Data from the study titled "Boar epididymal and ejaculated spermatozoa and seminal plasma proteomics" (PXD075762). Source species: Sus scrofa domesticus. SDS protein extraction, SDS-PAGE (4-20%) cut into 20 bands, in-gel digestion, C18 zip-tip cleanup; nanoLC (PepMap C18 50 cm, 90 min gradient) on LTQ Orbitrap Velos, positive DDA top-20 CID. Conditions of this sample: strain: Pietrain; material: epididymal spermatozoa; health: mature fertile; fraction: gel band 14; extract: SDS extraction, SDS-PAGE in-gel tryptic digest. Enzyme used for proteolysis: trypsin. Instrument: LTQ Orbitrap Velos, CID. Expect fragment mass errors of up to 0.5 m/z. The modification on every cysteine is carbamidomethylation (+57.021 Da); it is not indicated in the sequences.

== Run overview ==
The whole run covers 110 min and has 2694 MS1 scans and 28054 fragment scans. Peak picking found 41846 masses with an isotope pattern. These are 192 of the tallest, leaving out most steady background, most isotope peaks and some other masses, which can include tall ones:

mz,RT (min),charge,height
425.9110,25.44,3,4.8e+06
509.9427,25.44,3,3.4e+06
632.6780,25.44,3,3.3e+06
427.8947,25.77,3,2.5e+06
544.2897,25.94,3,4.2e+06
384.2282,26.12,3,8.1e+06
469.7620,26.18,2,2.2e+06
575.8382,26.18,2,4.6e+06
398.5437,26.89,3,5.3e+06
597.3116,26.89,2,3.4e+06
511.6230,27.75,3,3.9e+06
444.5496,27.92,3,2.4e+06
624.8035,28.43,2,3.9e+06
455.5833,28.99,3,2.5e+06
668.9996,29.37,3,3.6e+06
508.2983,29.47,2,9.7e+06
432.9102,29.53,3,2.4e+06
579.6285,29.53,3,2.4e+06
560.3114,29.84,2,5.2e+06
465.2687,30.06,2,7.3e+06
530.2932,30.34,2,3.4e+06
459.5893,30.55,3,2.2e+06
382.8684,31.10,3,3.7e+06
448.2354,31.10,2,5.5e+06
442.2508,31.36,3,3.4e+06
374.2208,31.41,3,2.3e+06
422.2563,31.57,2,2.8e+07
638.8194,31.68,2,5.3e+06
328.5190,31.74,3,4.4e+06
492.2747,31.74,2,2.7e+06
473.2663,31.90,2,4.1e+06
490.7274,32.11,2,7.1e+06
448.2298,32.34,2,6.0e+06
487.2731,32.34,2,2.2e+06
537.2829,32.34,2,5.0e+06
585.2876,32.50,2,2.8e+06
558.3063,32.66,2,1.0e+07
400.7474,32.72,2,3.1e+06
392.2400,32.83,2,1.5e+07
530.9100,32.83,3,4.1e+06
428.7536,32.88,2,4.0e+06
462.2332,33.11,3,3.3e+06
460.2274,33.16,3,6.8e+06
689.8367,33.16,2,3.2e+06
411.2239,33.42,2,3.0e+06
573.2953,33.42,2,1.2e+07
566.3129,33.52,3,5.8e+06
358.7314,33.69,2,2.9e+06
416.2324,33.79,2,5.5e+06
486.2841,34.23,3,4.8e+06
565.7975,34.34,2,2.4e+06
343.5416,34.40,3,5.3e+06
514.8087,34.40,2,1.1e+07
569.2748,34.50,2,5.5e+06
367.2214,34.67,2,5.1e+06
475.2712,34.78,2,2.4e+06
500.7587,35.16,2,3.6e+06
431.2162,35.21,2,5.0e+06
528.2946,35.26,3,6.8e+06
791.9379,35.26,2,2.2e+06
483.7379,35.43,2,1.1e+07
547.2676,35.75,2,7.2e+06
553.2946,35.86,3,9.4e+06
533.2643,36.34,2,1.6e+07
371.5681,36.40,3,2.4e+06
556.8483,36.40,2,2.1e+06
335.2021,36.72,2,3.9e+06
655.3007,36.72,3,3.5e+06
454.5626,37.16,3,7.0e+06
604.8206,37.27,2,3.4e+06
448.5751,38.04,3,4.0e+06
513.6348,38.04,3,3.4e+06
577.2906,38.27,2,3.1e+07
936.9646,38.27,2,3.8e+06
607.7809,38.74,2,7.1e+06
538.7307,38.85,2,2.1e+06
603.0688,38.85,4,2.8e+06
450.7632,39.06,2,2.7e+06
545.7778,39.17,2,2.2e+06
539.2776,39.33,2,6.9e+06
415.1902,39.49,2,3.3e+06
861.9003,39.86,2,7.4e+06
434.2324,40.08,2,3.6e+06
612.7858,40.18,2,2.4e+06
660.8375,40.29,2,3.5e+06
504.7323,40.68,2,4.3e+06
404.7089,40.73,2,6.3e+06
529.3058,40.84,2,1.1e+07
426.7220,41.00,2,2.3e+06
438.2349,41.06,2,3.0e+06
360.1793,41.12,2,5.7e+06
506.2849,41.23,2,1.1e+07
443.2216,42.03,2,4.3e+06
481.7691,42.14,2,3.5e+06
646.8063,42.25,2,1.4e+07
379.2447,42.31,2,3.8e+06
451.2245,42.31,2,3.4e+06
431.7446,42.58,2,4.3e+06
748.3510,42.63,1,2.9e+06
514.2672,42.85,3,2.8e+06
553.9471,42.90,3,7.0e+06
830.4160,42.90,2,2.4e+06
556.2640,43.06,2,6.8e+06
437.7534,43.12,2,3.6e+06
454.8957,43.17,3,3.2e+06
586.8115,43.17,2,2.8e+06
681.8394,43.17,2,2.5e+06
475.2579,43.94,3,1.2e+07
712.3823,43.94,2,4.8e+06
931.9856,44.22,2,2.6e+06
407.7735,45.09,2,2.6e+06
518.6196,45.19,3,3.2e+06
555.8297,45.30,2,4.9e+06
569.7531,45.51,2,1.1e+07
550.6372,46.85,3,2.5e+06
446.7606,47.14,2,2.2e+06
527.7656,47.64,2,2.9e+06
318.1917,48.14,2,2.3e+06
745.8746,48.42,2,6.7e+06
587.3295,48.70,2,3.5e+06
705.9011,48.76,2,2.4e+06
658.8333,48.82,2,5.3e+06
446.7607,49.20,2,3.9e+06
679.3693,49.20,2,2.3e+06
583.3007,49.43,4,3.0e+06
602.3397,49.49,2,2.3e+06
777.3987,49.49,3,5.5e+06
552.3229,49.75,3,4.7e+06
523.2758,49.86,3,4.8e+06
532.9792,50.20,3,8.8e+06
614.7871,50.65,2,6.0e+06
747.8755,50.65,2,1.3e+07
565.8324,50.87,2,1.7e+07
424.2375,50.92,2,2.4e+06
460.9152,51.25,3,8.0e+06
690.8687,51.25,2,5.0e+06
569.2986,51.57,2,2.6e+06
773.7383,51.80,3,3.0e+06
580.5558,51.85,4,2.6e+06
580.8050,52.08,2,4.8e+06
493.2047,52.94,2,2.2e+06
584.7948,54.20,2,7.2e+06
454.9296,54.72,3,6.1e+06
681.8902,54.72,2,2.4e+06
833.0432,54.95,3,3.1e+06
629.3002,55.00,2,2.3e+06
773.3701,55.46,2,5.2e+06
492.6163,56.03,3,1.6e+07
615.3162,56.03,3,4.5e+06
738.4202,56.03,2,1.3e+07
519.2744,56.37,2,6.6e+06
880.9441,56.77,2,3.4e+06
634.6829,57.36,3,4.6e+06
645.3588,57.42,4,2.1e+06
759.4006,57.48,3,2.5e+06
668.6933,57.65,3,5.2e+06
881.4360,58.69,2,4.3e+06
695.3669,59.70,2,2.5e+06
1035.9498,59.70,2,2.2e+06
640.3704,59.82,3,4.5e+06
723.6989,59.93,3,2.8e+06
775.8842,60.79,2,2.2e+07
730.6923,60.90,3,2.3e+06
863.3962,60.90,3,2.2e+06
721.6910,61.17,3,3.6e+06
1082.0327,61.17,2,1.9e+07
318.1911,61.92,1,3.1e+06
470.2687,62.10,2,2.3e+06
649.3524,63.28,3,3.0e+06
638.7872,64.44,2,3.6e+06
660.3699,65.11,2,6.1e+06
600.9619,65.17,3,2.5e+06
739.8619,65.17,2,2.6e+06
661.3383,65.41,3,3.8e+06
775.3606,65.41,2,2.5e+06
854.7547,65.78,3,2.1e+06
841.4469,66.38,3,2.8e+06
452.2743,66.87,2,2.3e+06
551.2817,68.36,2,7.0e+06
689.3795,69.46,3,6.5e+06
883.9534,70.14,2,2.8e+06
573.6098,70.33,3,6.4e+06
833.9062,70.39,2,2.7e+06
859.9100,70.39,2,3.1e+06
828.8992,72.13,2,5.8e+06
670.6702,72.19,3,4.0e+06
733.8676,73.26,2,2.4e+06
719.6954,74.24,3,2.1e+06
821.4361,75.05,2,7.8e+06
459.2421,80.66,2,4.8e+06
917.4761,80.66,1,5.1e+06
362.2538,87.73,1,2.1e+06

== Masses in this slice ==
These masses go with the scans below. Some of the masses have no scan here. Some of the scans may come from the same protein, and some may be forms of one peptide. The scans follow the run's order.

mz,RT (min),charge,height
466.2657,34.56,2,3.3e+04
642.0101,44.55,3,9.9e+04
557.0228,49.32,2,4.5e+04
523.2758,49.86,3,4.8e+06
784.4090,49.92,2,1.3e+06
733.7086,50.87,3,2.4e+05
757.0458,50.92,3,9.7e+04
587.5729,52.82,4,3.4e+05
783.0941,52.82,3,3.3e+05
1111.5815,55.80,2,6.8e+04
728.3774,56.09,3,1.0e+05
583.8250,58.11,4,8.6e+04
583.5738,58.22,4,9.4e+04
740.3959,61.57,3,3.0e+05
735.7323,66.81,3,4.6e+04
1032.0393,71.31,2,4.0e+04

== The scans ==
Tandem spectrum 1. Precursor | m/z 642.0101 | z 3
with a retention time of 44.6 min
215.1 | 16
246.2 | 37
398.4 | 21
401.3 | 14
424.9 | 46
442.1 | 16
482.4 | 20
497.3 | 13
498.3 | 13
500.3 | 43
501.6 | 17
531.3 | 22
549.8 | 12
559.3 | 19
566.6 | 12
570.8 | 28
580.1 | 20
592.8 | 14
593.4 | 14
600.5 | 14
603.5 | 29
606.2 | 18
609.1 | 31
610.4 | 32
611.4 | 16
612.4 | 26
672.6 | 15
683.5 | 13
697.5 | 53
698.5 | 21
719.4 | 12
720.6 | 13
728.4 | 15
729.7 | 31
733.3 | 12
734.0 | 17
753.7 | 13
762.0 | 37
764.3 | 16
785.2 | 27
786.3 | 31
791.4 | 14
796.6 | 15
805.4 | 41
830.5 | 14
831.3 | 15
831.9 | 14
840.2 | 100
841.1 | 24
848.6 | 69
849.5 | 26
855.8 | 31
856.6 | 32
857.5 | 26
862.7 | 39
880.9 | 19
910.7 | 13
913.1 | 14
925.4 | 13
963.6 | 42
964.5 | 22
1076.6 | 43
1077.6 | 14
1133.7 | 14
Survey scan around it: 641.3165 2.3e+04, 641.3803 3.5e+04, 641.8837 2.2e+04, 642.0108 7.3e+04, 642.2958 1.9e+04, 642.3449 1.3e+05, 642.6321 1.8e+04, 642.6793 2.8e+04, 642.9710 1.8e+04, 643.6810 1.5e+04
Match: VDTSKGFLIDGYPREVK
ID confidence: secure
Peak identities: 246.2 (y2), 791.4 (y6), 963.6 (y8), 482.4 (y8^2), 805.4 (y14^2), 855.8 (y15^2), 913.1 (y16^2), 609.1 (y16^3), 215.1 (b2), 424.9 (b8^2), 1133.7 (b11), 840.2 (b15^2), 697.5 (y12^2 or b13^2), 830.5 (y7-18 or b8-18), 848.6 (y7 or b8), 1076.6 (y9 or b10), 964.5 (y8 isotope)

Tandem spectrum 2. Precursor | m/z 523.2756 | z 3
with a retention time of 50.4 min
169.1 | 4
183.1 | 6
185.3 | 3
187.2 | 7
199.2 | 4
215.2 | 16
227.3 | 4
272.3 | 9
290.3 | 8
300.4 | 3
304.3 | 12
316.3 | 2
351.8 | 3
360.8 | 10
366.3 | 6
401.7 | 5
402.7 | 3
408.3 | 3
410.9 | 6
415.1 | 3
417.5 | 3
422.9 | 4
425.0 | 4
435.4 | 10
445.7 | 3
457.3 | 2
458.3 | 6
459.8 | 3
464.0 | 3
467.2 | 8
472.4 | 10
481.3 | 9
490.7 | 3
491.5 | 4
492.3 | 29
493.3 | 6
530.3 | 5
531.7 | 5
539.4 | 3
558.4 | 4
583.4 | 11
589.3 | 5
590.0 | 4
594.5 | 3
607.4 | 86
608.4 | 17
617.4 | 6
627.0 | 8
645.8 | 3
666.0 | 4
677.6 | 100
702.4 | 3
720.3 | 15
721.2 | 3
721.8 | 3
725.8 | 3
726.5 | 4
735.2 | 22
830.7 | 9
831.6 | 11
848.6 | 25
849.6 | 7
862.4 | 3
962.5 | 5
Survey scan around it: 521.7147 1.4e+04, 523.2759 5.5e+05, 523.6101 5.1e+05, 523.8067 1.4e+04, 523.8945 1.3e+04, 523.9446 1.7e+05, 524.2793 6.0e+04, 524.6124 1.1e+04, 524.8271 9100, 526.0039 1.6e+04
Relative to scan 1, the neutral mass is about 356.20 Da lighter. Recurring here: that scan's b2 and b8^2. Moved by the same mass, divided by the ion's charge: scan 1's y6 to 435.4 (y3 here), y8 to 607.4 (y5 here), y8^2 to 304.3 (y5^2 here), y14^2 to 627.0 (y11^2 here), y15^2 to 677.6 (y12^2 here).
Match: VDTSKGFLIDGYPR
ID confidence: secure
Peak identities: 272.3 (y2), 435.4 (y3), 492.3 (y4), 607.4 (y5), 304.3 (y5^2), 720.3 (y6), 360.8 (y6^2), 583.4 (y10^2), 627.0 (y11^2), 677.6 (y12^2), 735.2 (y13^2), 215.2 (b2), 316.3 (b3), 848.6 (b8), 425.0 (b8^2), 481.3 (b9^2), 589.3 (y5-18), 702.4 (y6-18), 831.6 (b8-17), 472.4 (b9-18^2), 187.2 (a2), 493.3 (y4 isotope), 608.4 (y5 isotope), 721.2 (y6 isotope), 849.6 (b8 isotope)

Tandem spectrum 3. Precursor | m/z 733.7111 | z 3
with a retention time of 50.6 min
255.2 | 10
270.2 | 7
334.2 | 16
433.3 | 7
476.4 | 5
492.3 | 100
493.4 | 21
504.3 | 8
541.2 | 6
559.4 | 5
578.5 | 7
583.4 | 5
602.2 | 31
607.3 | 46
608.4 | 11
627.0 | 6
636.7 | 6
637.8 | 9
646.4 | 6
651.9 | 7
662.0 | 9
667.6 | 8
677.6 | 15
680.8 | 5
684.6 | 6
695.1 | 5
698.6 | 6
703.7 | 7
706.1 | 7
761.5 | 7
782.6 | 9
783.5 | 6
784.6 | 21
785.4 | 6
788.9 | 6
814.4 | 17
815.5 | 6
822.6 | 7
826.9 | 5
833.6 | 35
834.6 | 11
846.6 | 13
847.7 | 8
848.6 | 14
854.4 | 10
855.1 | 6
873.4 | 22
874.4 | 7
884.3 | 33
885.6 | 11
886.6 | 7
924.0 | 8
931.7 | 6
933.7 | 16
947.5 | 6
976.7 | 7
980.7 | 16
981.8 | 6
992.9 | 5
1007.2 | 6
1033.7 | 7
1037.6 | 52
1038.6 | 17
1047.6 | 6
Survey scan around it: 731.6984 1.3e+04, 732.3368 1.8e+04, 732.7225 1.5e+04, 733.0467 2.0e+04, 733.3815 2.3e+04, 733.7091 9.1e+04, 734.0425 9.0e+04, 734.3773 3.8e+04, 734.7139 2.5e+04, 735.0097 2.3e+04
Against scan 2, the neutral mass is about 631.31 Da heavier. Shared peaks include scan 2's y4, y5, y10^2, y11^2 and y12^2. Moved by the same mass: that scan's b2 to 846.6 (b8 here), b3 to 947.5 (b9 here).
Match: DAM[+15.9949]VAKVDTSKGFLIDGYPR
ID confidence: secure
Peak identities: 492.3 (y4), 607.3 (y5), 833.6 (y7), 980.7 (y8), 1037.6 (y9), 583.4 (y10^2), 627.0 (y11^2), 677.6 (y12^2), 784.6 (y14^2), 848.6 (y15^2), 884.3 (y16^2), 933.7 (y17^2), 1007.2 (y18^2), 334.2 (b3), 433.3 (b4), 504.3 (b5), 846.6 (b8), 947.5 (b9), 854.4 (b16^2), 255.2 (y2-17), 493.4 (y4 isotope), 608.4 (y5 isotope), 834.6 (y7 isotope), 847.7 (b8 isotope), 981.8 (y8 isotope), 1038.6 (y9 isotope)

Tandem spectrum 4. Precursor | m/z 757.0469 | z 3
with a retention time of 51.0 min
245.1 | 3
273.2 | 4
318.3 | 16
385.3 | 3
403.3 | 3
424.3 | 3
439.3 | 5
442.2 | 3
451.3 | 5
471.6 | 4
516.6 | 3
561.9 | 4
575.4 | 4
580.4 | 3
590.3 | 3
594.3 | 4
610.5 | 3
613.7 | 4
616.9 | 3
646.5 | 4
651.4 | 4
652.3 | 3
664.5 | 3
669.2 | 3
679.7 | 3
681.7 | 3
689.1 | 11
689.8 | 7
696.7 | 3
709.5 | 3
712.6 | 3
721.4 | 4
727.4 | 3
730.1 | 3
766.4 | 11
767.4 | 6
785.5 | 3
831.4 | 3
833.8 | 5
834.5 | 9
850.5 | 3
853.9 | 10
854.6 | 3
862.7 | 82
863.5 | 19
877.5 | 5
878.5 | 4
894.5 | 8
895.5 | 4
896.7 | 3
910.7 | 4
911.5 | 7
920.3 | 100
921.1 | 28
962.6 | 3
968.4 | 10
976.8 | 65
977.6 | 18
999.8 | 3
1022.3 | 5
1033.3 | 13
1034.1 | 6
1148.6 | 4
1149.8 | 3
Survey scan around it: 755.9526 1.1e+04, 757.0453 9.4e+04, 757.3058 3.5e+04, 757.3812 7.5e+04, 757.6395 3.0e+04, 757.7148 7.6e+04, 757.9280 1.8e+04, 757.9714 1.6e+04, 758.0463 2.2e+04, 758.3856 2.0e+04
Match: GFLIDGYPREVKQGEEFER
ID confidence: secure
Peak identities: 451.3 (y3), 580.4 (y4), 709.5 (y5), 894.5 (y7), 862.7 (y14^2), 920.3 (y15^2), 976.8 (y16^2), 1033.3 (y17^2), 318.3 (b3), 1148.6 (b10), 877.5 (y7-17), 766.4 (y6 or b7), 895.5 (y7 isotope), 1149.8 (b10 isotope)

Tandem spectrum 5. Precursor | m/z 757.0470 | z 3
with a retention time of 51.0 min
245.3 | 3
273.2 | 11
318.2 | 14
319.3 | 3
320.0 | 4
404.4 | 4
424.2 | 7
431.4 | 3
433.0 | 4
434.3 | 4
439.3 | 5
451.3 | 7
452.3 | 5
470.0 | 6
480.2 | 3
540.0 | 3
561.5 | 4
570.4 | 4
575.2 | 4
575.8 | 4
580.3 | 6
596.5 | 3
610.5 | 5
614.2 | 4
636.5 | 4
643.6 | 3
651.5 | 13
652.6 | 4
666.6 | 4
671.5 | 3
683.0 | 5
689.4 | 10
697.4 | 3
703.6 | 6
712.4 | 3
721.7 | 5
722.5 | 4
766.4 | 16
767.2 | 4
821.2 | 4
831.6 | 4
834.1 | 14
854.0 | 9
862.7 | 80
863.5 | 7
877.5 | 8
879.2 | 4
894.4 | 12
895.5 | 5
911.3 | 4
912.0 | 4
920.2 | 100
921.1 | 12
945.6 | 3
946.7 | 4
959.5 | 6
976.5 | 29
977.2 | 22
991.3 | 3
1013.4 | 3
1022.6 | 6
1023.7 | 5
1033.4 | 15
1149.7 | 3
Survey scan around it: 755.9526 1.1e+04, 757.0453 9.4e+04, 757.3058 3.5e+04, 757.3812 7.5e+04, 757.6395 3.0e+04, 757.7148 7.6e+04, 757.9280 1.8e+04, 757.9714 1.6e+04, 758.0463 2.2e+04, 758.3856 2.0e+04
The same precursor as scan 4 and at about the same time. Shared peaks include that scan's b3, y3, y4, y7, y14^2, y15^2, y16^2 and y17^2.
Match: GFLIDGYPREVKQGEEFER
ID confidence: secure
Peak identities: 451.3 (y3), 580.3 (y4), 894.4 (y7), 1022.6 (y8), 561.5 (y9^2), 834.1 (y13^2), 862.7 (y14^2), 920.2 (y15^2), 976.5 (y16^2), 651.5 (y16^3), 1033.4 (y17^2), 689.4 (y17^3), 318.2 (b3), 431.4 (b4), 766.4 (y6 or b7), 895.5 (y7 isotope)

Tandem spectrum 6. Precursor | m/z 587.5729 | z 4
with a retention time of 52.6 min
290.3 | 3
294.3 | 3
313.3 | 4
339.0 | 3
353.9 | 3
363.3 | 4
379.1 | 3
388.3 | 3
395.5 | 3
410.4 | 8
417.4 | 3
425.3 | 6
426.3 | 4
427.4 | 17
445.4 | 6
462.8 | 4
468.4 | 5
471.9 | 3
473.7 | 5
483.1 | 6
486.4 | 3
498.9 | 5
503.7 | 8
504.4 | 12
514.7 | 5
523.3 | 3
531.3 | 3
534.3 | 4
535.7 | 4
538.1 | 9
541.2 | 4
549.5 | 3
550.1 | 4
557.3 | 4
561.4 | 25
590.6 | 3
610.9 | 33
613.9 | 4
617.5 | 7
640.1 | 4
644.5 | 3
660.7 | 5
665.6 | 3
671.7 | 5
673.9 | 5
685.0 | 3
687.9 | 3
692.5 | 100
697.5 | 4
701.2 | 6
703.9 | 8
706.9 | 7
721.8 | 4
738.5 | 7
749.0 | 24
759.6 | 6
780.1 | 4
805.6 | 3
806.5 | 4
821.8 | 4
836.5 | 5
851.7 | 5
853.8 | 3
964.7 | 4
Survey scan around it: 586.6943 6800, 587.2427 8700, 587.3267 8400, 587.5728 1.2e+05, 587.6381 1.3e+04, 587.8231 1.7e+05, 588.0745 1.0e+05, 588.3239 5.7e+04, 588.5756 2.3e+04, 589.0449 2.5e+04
Match: KIGQPTLLLYVDAGPETM[+15.9949]TKR
ID confidence: probable
Peak identities: 561.4 (y10^2), 610.9 (y11^2), 692.5 (y12^2), 749.0 (y13^2), 427.4 (b4), 738.5 (b7), 851.7 (b8), 964.7 (b9), 410.4 (b4-17)

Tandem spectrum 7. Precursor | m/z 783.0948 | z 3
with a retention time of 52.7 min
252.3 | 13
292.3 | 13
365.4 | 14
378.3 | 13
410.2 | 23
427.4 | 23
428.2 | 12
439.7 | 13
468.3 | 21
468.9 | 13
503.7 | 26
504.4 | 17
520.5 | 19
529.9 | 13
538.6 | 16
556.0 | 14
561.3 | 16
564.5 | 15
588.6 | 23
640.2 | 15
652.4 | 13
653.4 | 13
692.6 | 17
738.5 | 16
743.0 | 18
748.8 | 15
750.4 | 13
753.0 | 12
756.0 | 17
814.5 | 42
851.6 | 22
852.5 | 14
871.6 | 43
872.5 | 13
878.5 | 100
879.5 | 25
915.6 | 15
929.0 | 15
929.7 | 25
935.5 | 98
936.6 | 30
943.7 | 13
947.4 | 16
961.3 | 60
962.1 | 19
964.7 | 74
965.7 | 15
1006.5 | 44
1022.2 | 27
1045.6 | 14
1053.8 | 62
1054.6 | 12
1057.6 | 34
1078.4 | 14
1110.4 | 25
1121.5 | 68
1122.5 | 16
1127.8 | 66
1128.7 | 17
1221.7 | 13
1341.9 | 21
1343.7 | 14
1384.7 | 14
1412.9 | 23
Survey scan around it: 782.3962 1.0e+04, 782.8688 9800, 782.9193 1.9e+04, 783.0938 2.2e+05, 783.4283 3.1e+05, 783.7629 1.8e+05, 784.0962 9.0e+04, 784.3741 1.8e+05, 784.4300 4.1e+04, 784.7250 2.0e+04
Same neutral mass as scan 6, in a different charge state and at about the same time. Shared peaks include scan 6's b4, b7, b8, b9, y10^2, y12^2 and y13^2.
Match: KIGQPTLLLYVDAGPETM[+15.9949]TKR
ID confidence: secure
Peak identities: 652.4 (y5), 878.5 (y7), 935.5 (y8), 468.3 (y8^2), 1006.5 (y9), 1121.5 (y10), 561.3 (y10^2), 692.6 (y12^2), 748.8 (y13^2), 961.3 (y17^2), 1053.8 (y19^2), 1110.4 (y20^2), 427.4 (b4), 738.5 (b7), 851.6 (b8), 964.7 (b9), 1127.8 (b10), 564.5 (b10^2), 1341.9 (b12), 1412.9 (b13), 1078.4 (b20-18^2), 852.5 (b8 isotope), 879.5 (y7 isotope), 936.6 (y8 isotope), 965.7 (b9 isotope), 1122.5 (y10 isotope), 1128.7 (b10 isotope)

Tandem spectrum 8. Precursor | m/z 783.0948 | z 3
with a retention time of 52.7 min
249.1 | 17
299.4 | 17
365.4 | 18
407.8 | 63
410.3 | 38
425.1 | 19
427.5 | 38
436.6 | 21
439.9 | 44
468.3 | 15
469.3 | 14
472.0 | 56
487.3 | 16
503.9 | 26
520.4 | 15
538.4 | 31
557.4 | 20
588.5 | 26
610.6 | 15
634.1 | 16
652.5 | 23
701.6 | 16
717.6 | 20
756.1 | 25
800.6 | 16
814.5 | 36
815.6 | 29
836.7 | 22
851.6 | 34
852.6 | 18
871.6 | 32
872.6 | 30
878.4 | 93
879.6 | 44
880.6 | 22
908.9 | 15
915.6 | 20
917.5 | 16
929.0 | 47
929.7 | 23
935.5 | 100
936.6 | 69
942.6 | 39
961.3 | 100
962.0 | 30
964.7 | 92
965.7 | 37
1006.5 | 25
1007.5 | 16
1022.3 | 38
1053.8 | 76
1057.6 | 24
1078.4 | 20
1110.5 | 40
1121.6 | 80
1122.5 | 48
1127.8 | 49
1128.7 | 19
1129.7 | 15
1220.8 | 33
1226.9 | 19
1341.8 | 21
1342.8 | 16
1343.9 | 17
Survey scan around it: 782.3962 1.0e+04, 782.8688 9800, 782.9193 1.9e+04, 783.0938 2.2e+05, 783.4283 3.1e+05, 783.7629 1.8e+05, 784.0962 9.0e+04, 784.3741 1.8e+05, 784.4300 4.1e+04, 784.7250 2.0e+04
The same precursor as scan 7 and at about the same time. The peaks in common include scan 7's y7, y8, y8^2, y9, y10, y17^2, y19^2 and y20^2.
Match: KIGQPTLLLYVDAGPETM[+15.9949]TKR
ID confidence: secure
Peak identities: 652.5 (y5), 878.4 (y7), 439.9 (y7^2), 935.5 (y8), 468.3 (y8^2), 1006.5 (y9), 503.9 (y9^2), 1121.6 (y10), 1220.8 (y11), 407.8 (y11^3), 961.3 (y17^2), 1053.8 (y19^2), 1110.5 (y20^2), 299.4 (b3), 427.5 (b4), 851.6 (b8), 964.7 (b9), 1127.8 (b10), 1226.9 (b11), 1341.8 (b12), 917.5 (y8-18), 410.3 (b4-17), 1078.4 (b20-18^2), 852.6 (b8 isotope), 879.6 (y7 isotope), 936.6 (y8 isotope), 965.7 (b9 isotope), 1007.5 (y9 isotope), 1122.5 (y10 isotope), 1128.7 (b10 isotope), 1342.8 (b12 isotope)

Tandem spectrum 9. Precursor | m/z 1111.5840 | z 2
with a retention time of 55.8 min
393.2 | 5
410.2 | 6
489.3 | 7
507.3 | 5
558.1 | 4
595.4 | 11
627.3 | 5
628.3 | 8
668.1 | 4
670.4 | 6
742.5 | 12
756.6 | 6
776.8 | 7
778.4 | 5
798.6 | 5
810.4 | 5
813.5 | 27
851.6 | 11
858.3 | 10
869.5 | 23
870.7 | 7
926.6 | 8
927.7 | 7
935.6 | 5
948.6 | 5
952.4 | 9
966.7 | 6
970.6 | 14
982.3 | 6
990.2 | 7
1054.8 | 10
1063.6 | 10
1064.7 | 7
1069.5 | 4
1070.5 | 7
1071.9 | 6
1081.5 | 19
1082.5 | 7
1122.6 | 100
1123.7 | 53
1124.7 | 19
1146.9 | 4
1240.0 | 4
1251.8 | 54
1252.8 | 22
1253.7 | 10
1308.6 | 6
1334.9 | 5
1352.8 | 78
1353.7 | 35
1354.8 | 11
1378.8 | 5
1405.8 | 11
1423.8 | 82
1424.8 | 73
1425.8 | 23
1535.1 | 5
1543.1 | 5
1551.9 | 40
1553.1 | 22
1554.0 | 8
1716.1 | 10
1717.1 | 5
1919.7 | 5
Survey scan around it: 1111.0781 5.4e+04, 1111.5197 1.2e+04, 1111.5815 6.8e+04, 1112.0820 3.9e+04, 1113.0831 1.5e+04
Match: LETYYKATEPVIAFYEKR as its M+1 isotope
ID confidence: secure
Peak identities: 595.4 (y4), 742.5 (y5), 813.5 (y6), 926.6 (y7), 1122.6 (y9), 1251.8 (y10), 1352.8 (y11), 1423.8 (y12), 1551.9 (y13), 776.8 (y13^2), 858.3 (y14^2), 990.2 (y16^2), 1054.8 (y17^2), 507.3 (b4), 670.4 (b5), 798.6 (b6), 869.5 (b7), 970.6 (b8), 1334.9 (y11-18), 668.1 (y11-18^2), 1405.8 (y12-18), 489.3 (b4-18), 851.6 (b7-18), 952.4 (b8-18), 1081.5 (b9-18), 870.7 (b7 isotope), 1123.7 (y9 isotope), 1252.8 (y10 isotope), 1353.7 (y11 isotope), 1424.8 (y12 isotope), 1553.1 (y13 isotope)

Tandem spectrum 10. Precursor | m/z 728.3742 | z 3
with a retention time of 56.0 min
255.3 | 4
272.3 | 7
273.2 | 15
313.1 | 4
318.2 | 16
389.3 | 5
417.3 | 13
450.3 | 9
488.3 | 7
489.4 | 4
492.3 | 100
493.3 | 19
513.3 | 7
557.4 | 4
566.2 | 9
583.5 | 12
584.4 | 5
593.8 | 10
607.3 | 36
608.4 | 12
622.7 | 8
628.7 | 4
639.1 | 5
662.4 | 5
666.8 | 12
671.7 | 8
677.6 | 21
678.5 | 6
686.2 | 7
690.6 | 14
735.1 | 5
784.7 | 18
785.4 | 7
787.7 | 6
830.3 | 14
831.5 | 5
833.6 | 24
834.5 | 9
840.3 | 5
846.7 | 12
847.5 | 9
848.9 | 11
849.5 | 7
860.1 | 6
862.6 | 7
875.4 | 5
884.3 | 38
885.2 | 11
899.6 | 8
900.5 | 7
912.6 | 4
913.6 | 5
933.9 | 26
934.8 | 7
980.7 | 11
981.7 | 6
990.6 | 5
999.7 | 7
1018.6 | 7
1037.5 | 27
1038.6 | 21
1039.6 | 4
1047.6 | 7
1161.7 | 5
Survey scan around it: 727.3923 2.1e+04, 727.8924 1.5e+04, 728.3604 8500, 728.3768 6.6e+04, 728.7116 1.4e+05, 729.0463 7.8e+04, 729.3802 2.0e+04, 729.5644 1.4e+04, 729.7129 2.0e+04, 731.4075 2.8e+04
Against scan 3, this peptide measures about 16.01 Da lighter. Shared peaks include scan 3's y8, y9, y10^2, y12^2, y14^2, y15^2, y16^2 and y17^2. Shifted by that mass, divided by the ion's charge: that scan's b3 to 318.2, b5 to 488.3, b8 to 830.3, b16^2 to 846.7.
Match: DAMVAKVDTSKGFLIDGYPR
ID confidence: secure
Peak identities: 272.3 (y2), 492.3 (y4), 607.3 (y5), 833.6 (y7), 980.7 (y8), 1037.5 (y9), 583.5 (y10^2), 677.6 (y12^2), 735.1 (y13^2), 784.7 (y14^2), 848.9 (y15^2), 566.2 (y15^3), 884.3 (y16^2), 933.9 (y17^2), 622.7 (y17^3), 318.2 (b3), 488.3 (b5), 830.3 (b8), 1018.6 (b10), 846.7 (b16^2), 913.6 (b9-18), 666.8 (y18^3 or b13-18^2), 493.3 (y4 isotope), 608.4 (y5 isotope), 831.5 (b8 isotope), 834.5 (y7 isotope), 981.7 (y8 isotope), 1038.6 (y9 isotope)

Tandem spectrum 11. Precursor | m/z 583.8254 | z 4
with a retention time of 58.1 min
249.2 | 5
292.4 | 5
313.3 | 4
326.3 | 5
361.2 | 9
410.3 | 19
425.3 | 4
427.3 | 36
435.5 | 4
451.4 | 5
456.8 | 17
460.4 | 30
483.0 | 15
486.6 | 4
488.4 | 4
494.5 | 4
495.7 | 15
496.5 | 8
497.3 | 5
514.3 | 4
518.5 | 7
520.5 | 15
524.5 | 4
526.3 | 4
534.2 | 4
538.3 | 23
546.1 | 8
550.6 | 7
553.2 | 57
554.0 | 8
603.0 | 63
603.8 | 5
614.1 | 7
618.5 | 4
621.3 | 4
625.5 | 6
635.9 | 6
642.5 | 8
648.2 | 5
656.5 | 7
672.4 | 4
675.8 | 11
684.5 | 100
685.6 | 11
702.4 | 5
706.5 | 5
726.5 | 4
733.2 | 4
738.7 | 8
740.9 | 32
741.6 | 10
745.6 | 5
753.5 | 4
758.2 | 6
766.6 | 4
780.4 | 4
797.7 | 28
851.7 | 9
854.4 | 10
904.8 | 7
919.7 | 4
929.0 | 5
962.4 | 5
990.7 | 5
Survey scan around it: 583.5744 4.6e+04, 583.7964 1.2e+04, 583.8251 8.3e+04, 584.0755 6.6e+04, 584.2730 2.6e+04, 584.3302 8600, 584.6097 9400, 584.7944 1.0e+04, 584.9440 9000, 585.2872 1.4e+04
Match: KIGQPTLLLYVDAGPETMTKR as its M+1 isotope
ID confidence: secure
Peak identities: 919.7 (y8), 460.4 (y8^2), 990.7 (y9), 495.7 (y9^2), 553.2 (y10^2), 603.0 (y11^2), 684.5 (y12^2), 456.8 (y12^3), 740.9 (y13^2), 797.7 (y14^2), 854.4 (y15^2), 904.8 (y16^2), 427.3 (b4), 524.5 (b5), 625.5 (b6), 738.7 (b7), 851.7 (b8), 483.0 (b9^2), 614.1 (b11^2), 618.5 (y5-18), 410.3 (b4-17)

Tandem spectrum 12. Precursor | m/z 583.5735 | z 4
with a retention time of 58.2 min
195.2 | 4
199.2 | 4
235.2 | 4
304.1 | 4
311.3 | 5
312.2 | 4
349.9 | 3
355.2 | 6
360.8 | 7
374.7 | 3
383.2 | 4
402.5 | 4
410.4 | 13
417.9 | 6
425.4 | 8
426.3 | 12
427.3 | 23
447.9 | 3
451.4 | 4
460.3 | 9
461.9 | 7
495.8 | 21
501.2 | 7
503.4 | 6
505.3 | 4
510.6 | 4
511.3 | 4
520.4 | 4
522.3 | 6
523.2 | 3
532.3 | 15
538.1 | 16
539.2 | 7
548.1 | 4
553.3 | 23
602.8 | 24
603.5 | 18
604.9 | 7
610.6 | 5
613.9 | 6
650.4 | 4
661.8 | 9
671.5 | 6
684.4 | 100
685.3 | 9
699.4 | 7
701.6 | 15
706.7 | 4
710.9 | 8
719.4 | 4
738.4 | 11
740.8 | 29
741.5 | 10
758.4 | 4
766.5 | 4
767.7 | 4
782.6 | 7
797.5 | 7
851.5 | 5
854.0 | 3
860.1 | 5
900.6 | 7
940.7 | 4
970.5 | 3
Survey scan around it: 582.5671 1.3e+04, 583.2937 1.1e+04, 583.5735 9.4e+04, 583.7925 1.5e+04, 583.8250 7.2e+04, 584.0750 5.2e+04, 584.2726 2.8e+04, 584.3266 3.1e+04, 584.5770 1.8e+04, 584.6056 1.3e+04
Compared with scan 6, the neutral mass is about 16.00 Da lighter. Shared peaks include that scan's b4, b7 and b8. Shifted by that mass, divided by the ion's charge: scan 6's y10^2 to 553.3, y11^2 to 602.8, y12^2 to 684.4, y13^2 to 740.8.
Match: KIGQPTLLLYVDAGPETMTKR
ID confidence: secure
Peak identities: 460.3 (y8^2), 495.8 (y9^2), 553.3 (y10^2), 602.8 (y11^2), 684.4 (y12^2), 740.8 (y13^2), 797.5 (y14^2), 532.3 (y14^3), 854.0 (y15^2), 427.3 (b4), 738.4 (b7), 851.5 (b8), 426.3 (b8^2), 613.9 (b11^2), 671.5 (b12^2), 410.4 (b4-17)

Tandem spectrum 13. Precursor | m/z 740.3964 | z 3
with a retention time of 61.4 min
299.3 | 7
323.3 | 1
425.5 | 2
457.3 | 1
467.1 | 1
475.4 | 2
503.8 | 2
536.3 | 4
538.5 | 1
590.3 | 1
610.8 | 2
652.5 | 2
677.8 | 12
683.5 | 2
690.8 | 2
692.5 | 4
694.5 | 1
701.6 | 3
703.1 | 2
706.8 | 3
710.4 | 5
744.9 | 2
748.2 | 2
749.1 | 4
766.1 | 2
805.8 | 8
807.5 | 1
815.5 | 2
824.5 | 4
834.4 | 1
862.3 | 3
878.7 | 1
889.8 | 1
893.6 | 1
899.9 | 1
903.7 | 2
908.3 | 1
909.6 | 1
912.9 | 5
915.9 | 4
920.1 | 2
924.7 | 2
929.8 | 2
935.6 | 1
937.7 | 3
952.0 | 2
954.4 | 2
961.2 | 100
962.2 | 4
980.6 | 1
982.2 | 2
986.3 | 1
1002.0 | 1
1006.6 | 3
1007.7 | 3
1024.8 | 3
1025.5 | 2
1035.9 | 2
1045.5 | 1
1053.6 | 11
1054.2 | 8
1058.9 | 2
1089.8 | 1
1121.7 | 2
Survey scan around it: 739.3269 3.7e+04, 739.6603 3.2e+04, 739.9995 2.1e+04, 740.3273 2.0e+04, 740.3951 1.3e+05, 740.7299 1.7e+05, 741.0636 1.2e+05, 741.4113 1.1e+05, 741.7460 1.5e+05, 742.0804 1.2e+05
Relative to scan 6, this peptide measures about 128.10 Da lighter. Recurring here: scan 6's y11^2, y12^2 and y13^2. Shifted by that mass: scan 6's b4 to 299.3 (b3 here).
Match: IGQPTLLLYVDAGPETM[+15.9949]TKR
ID confidence: secure
Peak identities: 1006.6 (y9), 503.8 (y9^2), 610.8 (y11^2), 692.5 (y12^2), 749.1 (y13^2), 805.8 (y14^2), 862.3 (y15^2), 912.9 (y16^2), 961.2 (y17^2), 1053.6 (y19^2), 299.3 (b3), 677.8 (y18-18^3)

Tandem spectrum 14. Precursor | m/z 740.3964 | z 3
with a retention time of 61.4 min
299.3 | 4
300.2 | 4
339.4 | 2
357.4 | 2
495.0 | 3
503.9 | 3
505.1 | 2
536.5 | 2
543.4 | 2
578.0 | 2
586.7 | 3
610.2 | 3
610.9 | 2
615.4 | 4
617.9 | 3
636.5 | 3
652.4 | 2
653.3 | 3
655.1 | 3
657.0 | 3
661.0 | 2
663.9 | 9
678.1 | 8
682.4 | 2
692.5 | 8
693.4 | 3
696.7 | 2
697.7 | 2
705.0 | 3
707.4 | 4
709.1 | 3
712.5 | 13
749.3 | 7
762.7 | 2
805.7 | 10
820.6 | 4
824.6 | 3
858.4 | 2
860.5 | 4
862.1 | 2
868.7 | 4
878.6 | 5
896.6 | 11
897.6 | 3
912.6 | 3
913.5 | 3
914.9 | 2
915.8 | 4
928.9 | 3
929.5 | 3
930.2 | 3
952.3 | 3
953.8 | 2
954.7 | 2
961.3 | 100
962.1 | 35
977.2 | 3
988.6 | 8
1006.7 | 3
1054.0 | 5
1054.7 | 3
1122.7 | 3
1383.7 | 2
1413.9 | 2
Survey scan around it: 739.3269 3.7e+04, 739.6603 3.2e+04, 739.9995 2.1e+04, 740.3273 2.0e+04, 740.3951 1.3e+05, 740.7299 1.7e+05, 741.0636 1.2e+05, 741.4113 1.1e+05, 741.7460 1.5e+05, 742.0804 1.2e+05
The same precursor as scan 13 and at about the same time. Recurring here: that scan's b3, y11^2, y12^2, y14^2, y15^2, y16^2 and y17^2.
Match: IGQPTLLLYVDAGPETM[+15.9949]TKR
ID confidence: secure
Peak identities: 652.4 (y5), 878.6 (y7), 610.9 (y11^2), 1383.7 (y12), 692.5 (y12^2), 805.7 (y14^2), 862.1 (y15^2), 912.6 (y16^2), 961.3 (y17^2), 299.3 (b3), 610.2 (b6), 860.5 (y7-18)

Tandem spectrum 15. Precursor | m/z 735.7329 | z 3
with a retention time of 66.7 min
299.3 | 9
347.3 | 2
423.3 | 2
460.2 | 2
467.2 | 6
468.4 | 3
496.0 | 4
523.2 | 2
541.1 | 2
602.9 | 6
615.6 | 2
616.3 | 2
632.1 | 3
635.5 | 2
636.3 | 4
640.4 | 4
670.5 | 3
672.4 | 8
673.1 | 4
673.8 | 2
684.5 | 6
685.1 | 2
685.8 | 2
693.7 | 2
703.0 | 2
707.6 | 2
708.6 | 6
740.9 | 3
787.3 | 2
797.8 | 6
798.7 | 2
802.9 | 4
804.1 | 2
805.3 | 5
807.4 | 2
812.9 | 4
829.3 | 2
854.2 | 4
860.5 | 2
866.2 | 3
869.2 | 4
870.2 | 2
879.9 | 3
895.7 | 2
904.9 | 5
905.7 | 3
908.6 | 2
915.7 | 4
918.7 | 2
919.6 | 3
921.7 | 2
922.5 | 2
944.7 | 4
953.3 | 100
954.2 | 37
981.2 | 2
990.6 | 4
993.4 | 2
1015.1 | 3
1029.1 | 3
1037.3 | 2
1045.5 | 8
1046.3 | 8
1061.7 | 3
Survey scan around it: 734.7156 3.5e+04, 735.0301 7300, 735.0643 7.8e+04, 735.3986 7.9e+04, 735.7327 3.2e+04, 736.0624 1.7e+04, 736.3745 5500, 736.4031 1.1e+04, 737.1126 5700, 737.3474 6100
Match: IGQPTLLLYVDAGPETMTKR as its M+2 isotope
ID confidence: secure
Peak identities: 636.3 (y5), 919.6 (y8), 990.6 (y9), 602.9 (y11^2), 684.5 (y12^2), 740.9 (y13^2), 854.2 (y15^2), 953.3 (y17^2), 1045.5 (y19^2), 299.3 (b3), 1015.1 (b19^2)

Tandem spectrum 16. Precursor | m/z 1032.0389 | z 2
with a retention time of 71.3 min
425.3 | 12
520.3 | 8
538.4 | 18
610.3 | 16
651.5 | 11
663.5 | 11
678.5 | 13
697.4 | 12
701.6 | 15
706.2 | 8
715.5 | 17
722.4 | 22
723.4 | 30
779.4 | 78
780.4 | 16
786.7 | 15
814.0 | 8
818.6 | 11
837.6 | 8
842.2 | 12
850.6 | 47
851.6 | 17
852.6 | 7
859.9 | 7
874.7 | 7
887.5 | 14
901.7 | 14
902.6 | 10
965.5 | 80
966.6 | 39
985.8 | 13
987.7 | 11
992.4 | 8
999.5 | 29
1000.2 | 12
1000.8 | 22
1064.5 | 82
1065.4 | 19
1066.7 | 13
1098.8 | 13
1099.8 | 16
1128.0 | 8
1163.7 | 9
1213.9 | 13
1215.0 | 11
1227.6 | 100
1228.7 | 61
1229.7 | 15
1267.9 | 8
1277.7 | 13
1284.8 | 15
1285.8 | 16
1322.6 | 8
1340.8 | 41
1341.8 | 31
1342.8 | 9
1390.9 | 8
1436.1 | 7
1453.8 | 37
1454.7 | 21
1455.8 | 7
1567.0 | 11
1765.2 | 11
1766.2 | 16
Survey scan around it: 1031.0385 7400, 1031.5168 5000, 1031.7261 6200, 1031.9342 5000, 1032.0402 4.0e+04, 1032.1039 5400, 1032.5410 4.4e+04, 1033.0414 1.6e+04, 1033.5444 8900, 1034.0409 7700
Relative to scan 14, this peptide measures about 156.10 Da lighter. The peaks in common include that scan's b6. Moved by the same mass: scan 14's y7 to 722.4 (y6 here), y12 to 1227.6 (y11 here).
Match: IGQPTLLLYVDAGPETM[+15.9949]TK
ID confidence: secure
Peak identities: 722.4 (y6), 779.4 (y7), 850.6 (y8), 965.5 (y9), 1064.5 (y10), 1227.6 (y11), 1340.8 (y12), 1453.8 (y13), 610.3 (b6), 723.4 (b7), 999.5 (b9), 1098.8 (b10), 1284.8 (b12), 1322.6 (y12-18), 818.6 (b8-18), 780.4 (y7 isotope), 851.6 (y8 isotope), 966.6 (y9 isotope), 1065.4 (y10 isotope), 1228.7 (y11 isotope), 1454.7 (y13 isotope)

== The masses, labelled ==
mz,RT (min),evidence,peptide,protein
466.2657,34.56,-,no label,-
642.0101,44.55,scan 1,VDTSKGFLIDGYPREVK,AK1
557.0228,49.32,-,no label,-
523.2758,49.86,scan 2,VDTSKGFLIDGYPR,AK1
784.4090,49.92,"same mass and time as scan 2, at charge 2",VDTSKGFLIDGYPR,AK1
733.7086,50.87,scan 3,DAM[+15.9949]VAKVDTSKGFLIDGYPR,AK1
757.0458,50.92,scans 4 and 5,GFLIDGYPREVKQGEEFER,AK1
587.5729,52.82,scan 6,KIGQPTLLLYVDAGPETM[+15.9949]TKR,AK1
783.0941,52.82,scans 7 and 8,KIGQPTLLLYVDAGPETM[+15.9949]TKR,AK1
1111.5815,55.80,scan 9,LETYYKATEPVIAFYEKR as its M+1 isotope,AK1
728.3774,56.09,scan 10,DAMVAKVDTSKGFLIDGYPR,AK1
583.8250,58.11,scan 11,KIGQPTLLLYVDAGPETMTKR as its M+1 isotope,AK1
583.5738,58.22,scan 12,KIGQPTLLLYVDAGPETMTKR,AK1
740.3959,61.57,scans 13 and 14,IGQPTLLLYVDAGPETM[+15.9949]TKR,AK1
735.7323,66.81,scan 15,IGQPTLLLYVDAGPETMTKR as its M+2 isotope,AK1
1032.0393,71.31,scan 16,IGQPTLLLYVDAGPETM[+15.9949]TK,AK1

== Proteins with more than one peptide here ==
- Scans 1, 2, 3, 4, 5, 6, 7, 8, 9, 10, 11, 12, 13, 14, 15 and 16: 8 peptides of Adenylate kinase isoenzyme 1 (AK1, P00571). These scans cover residues 78-128 and 150-167 of its 194 residues.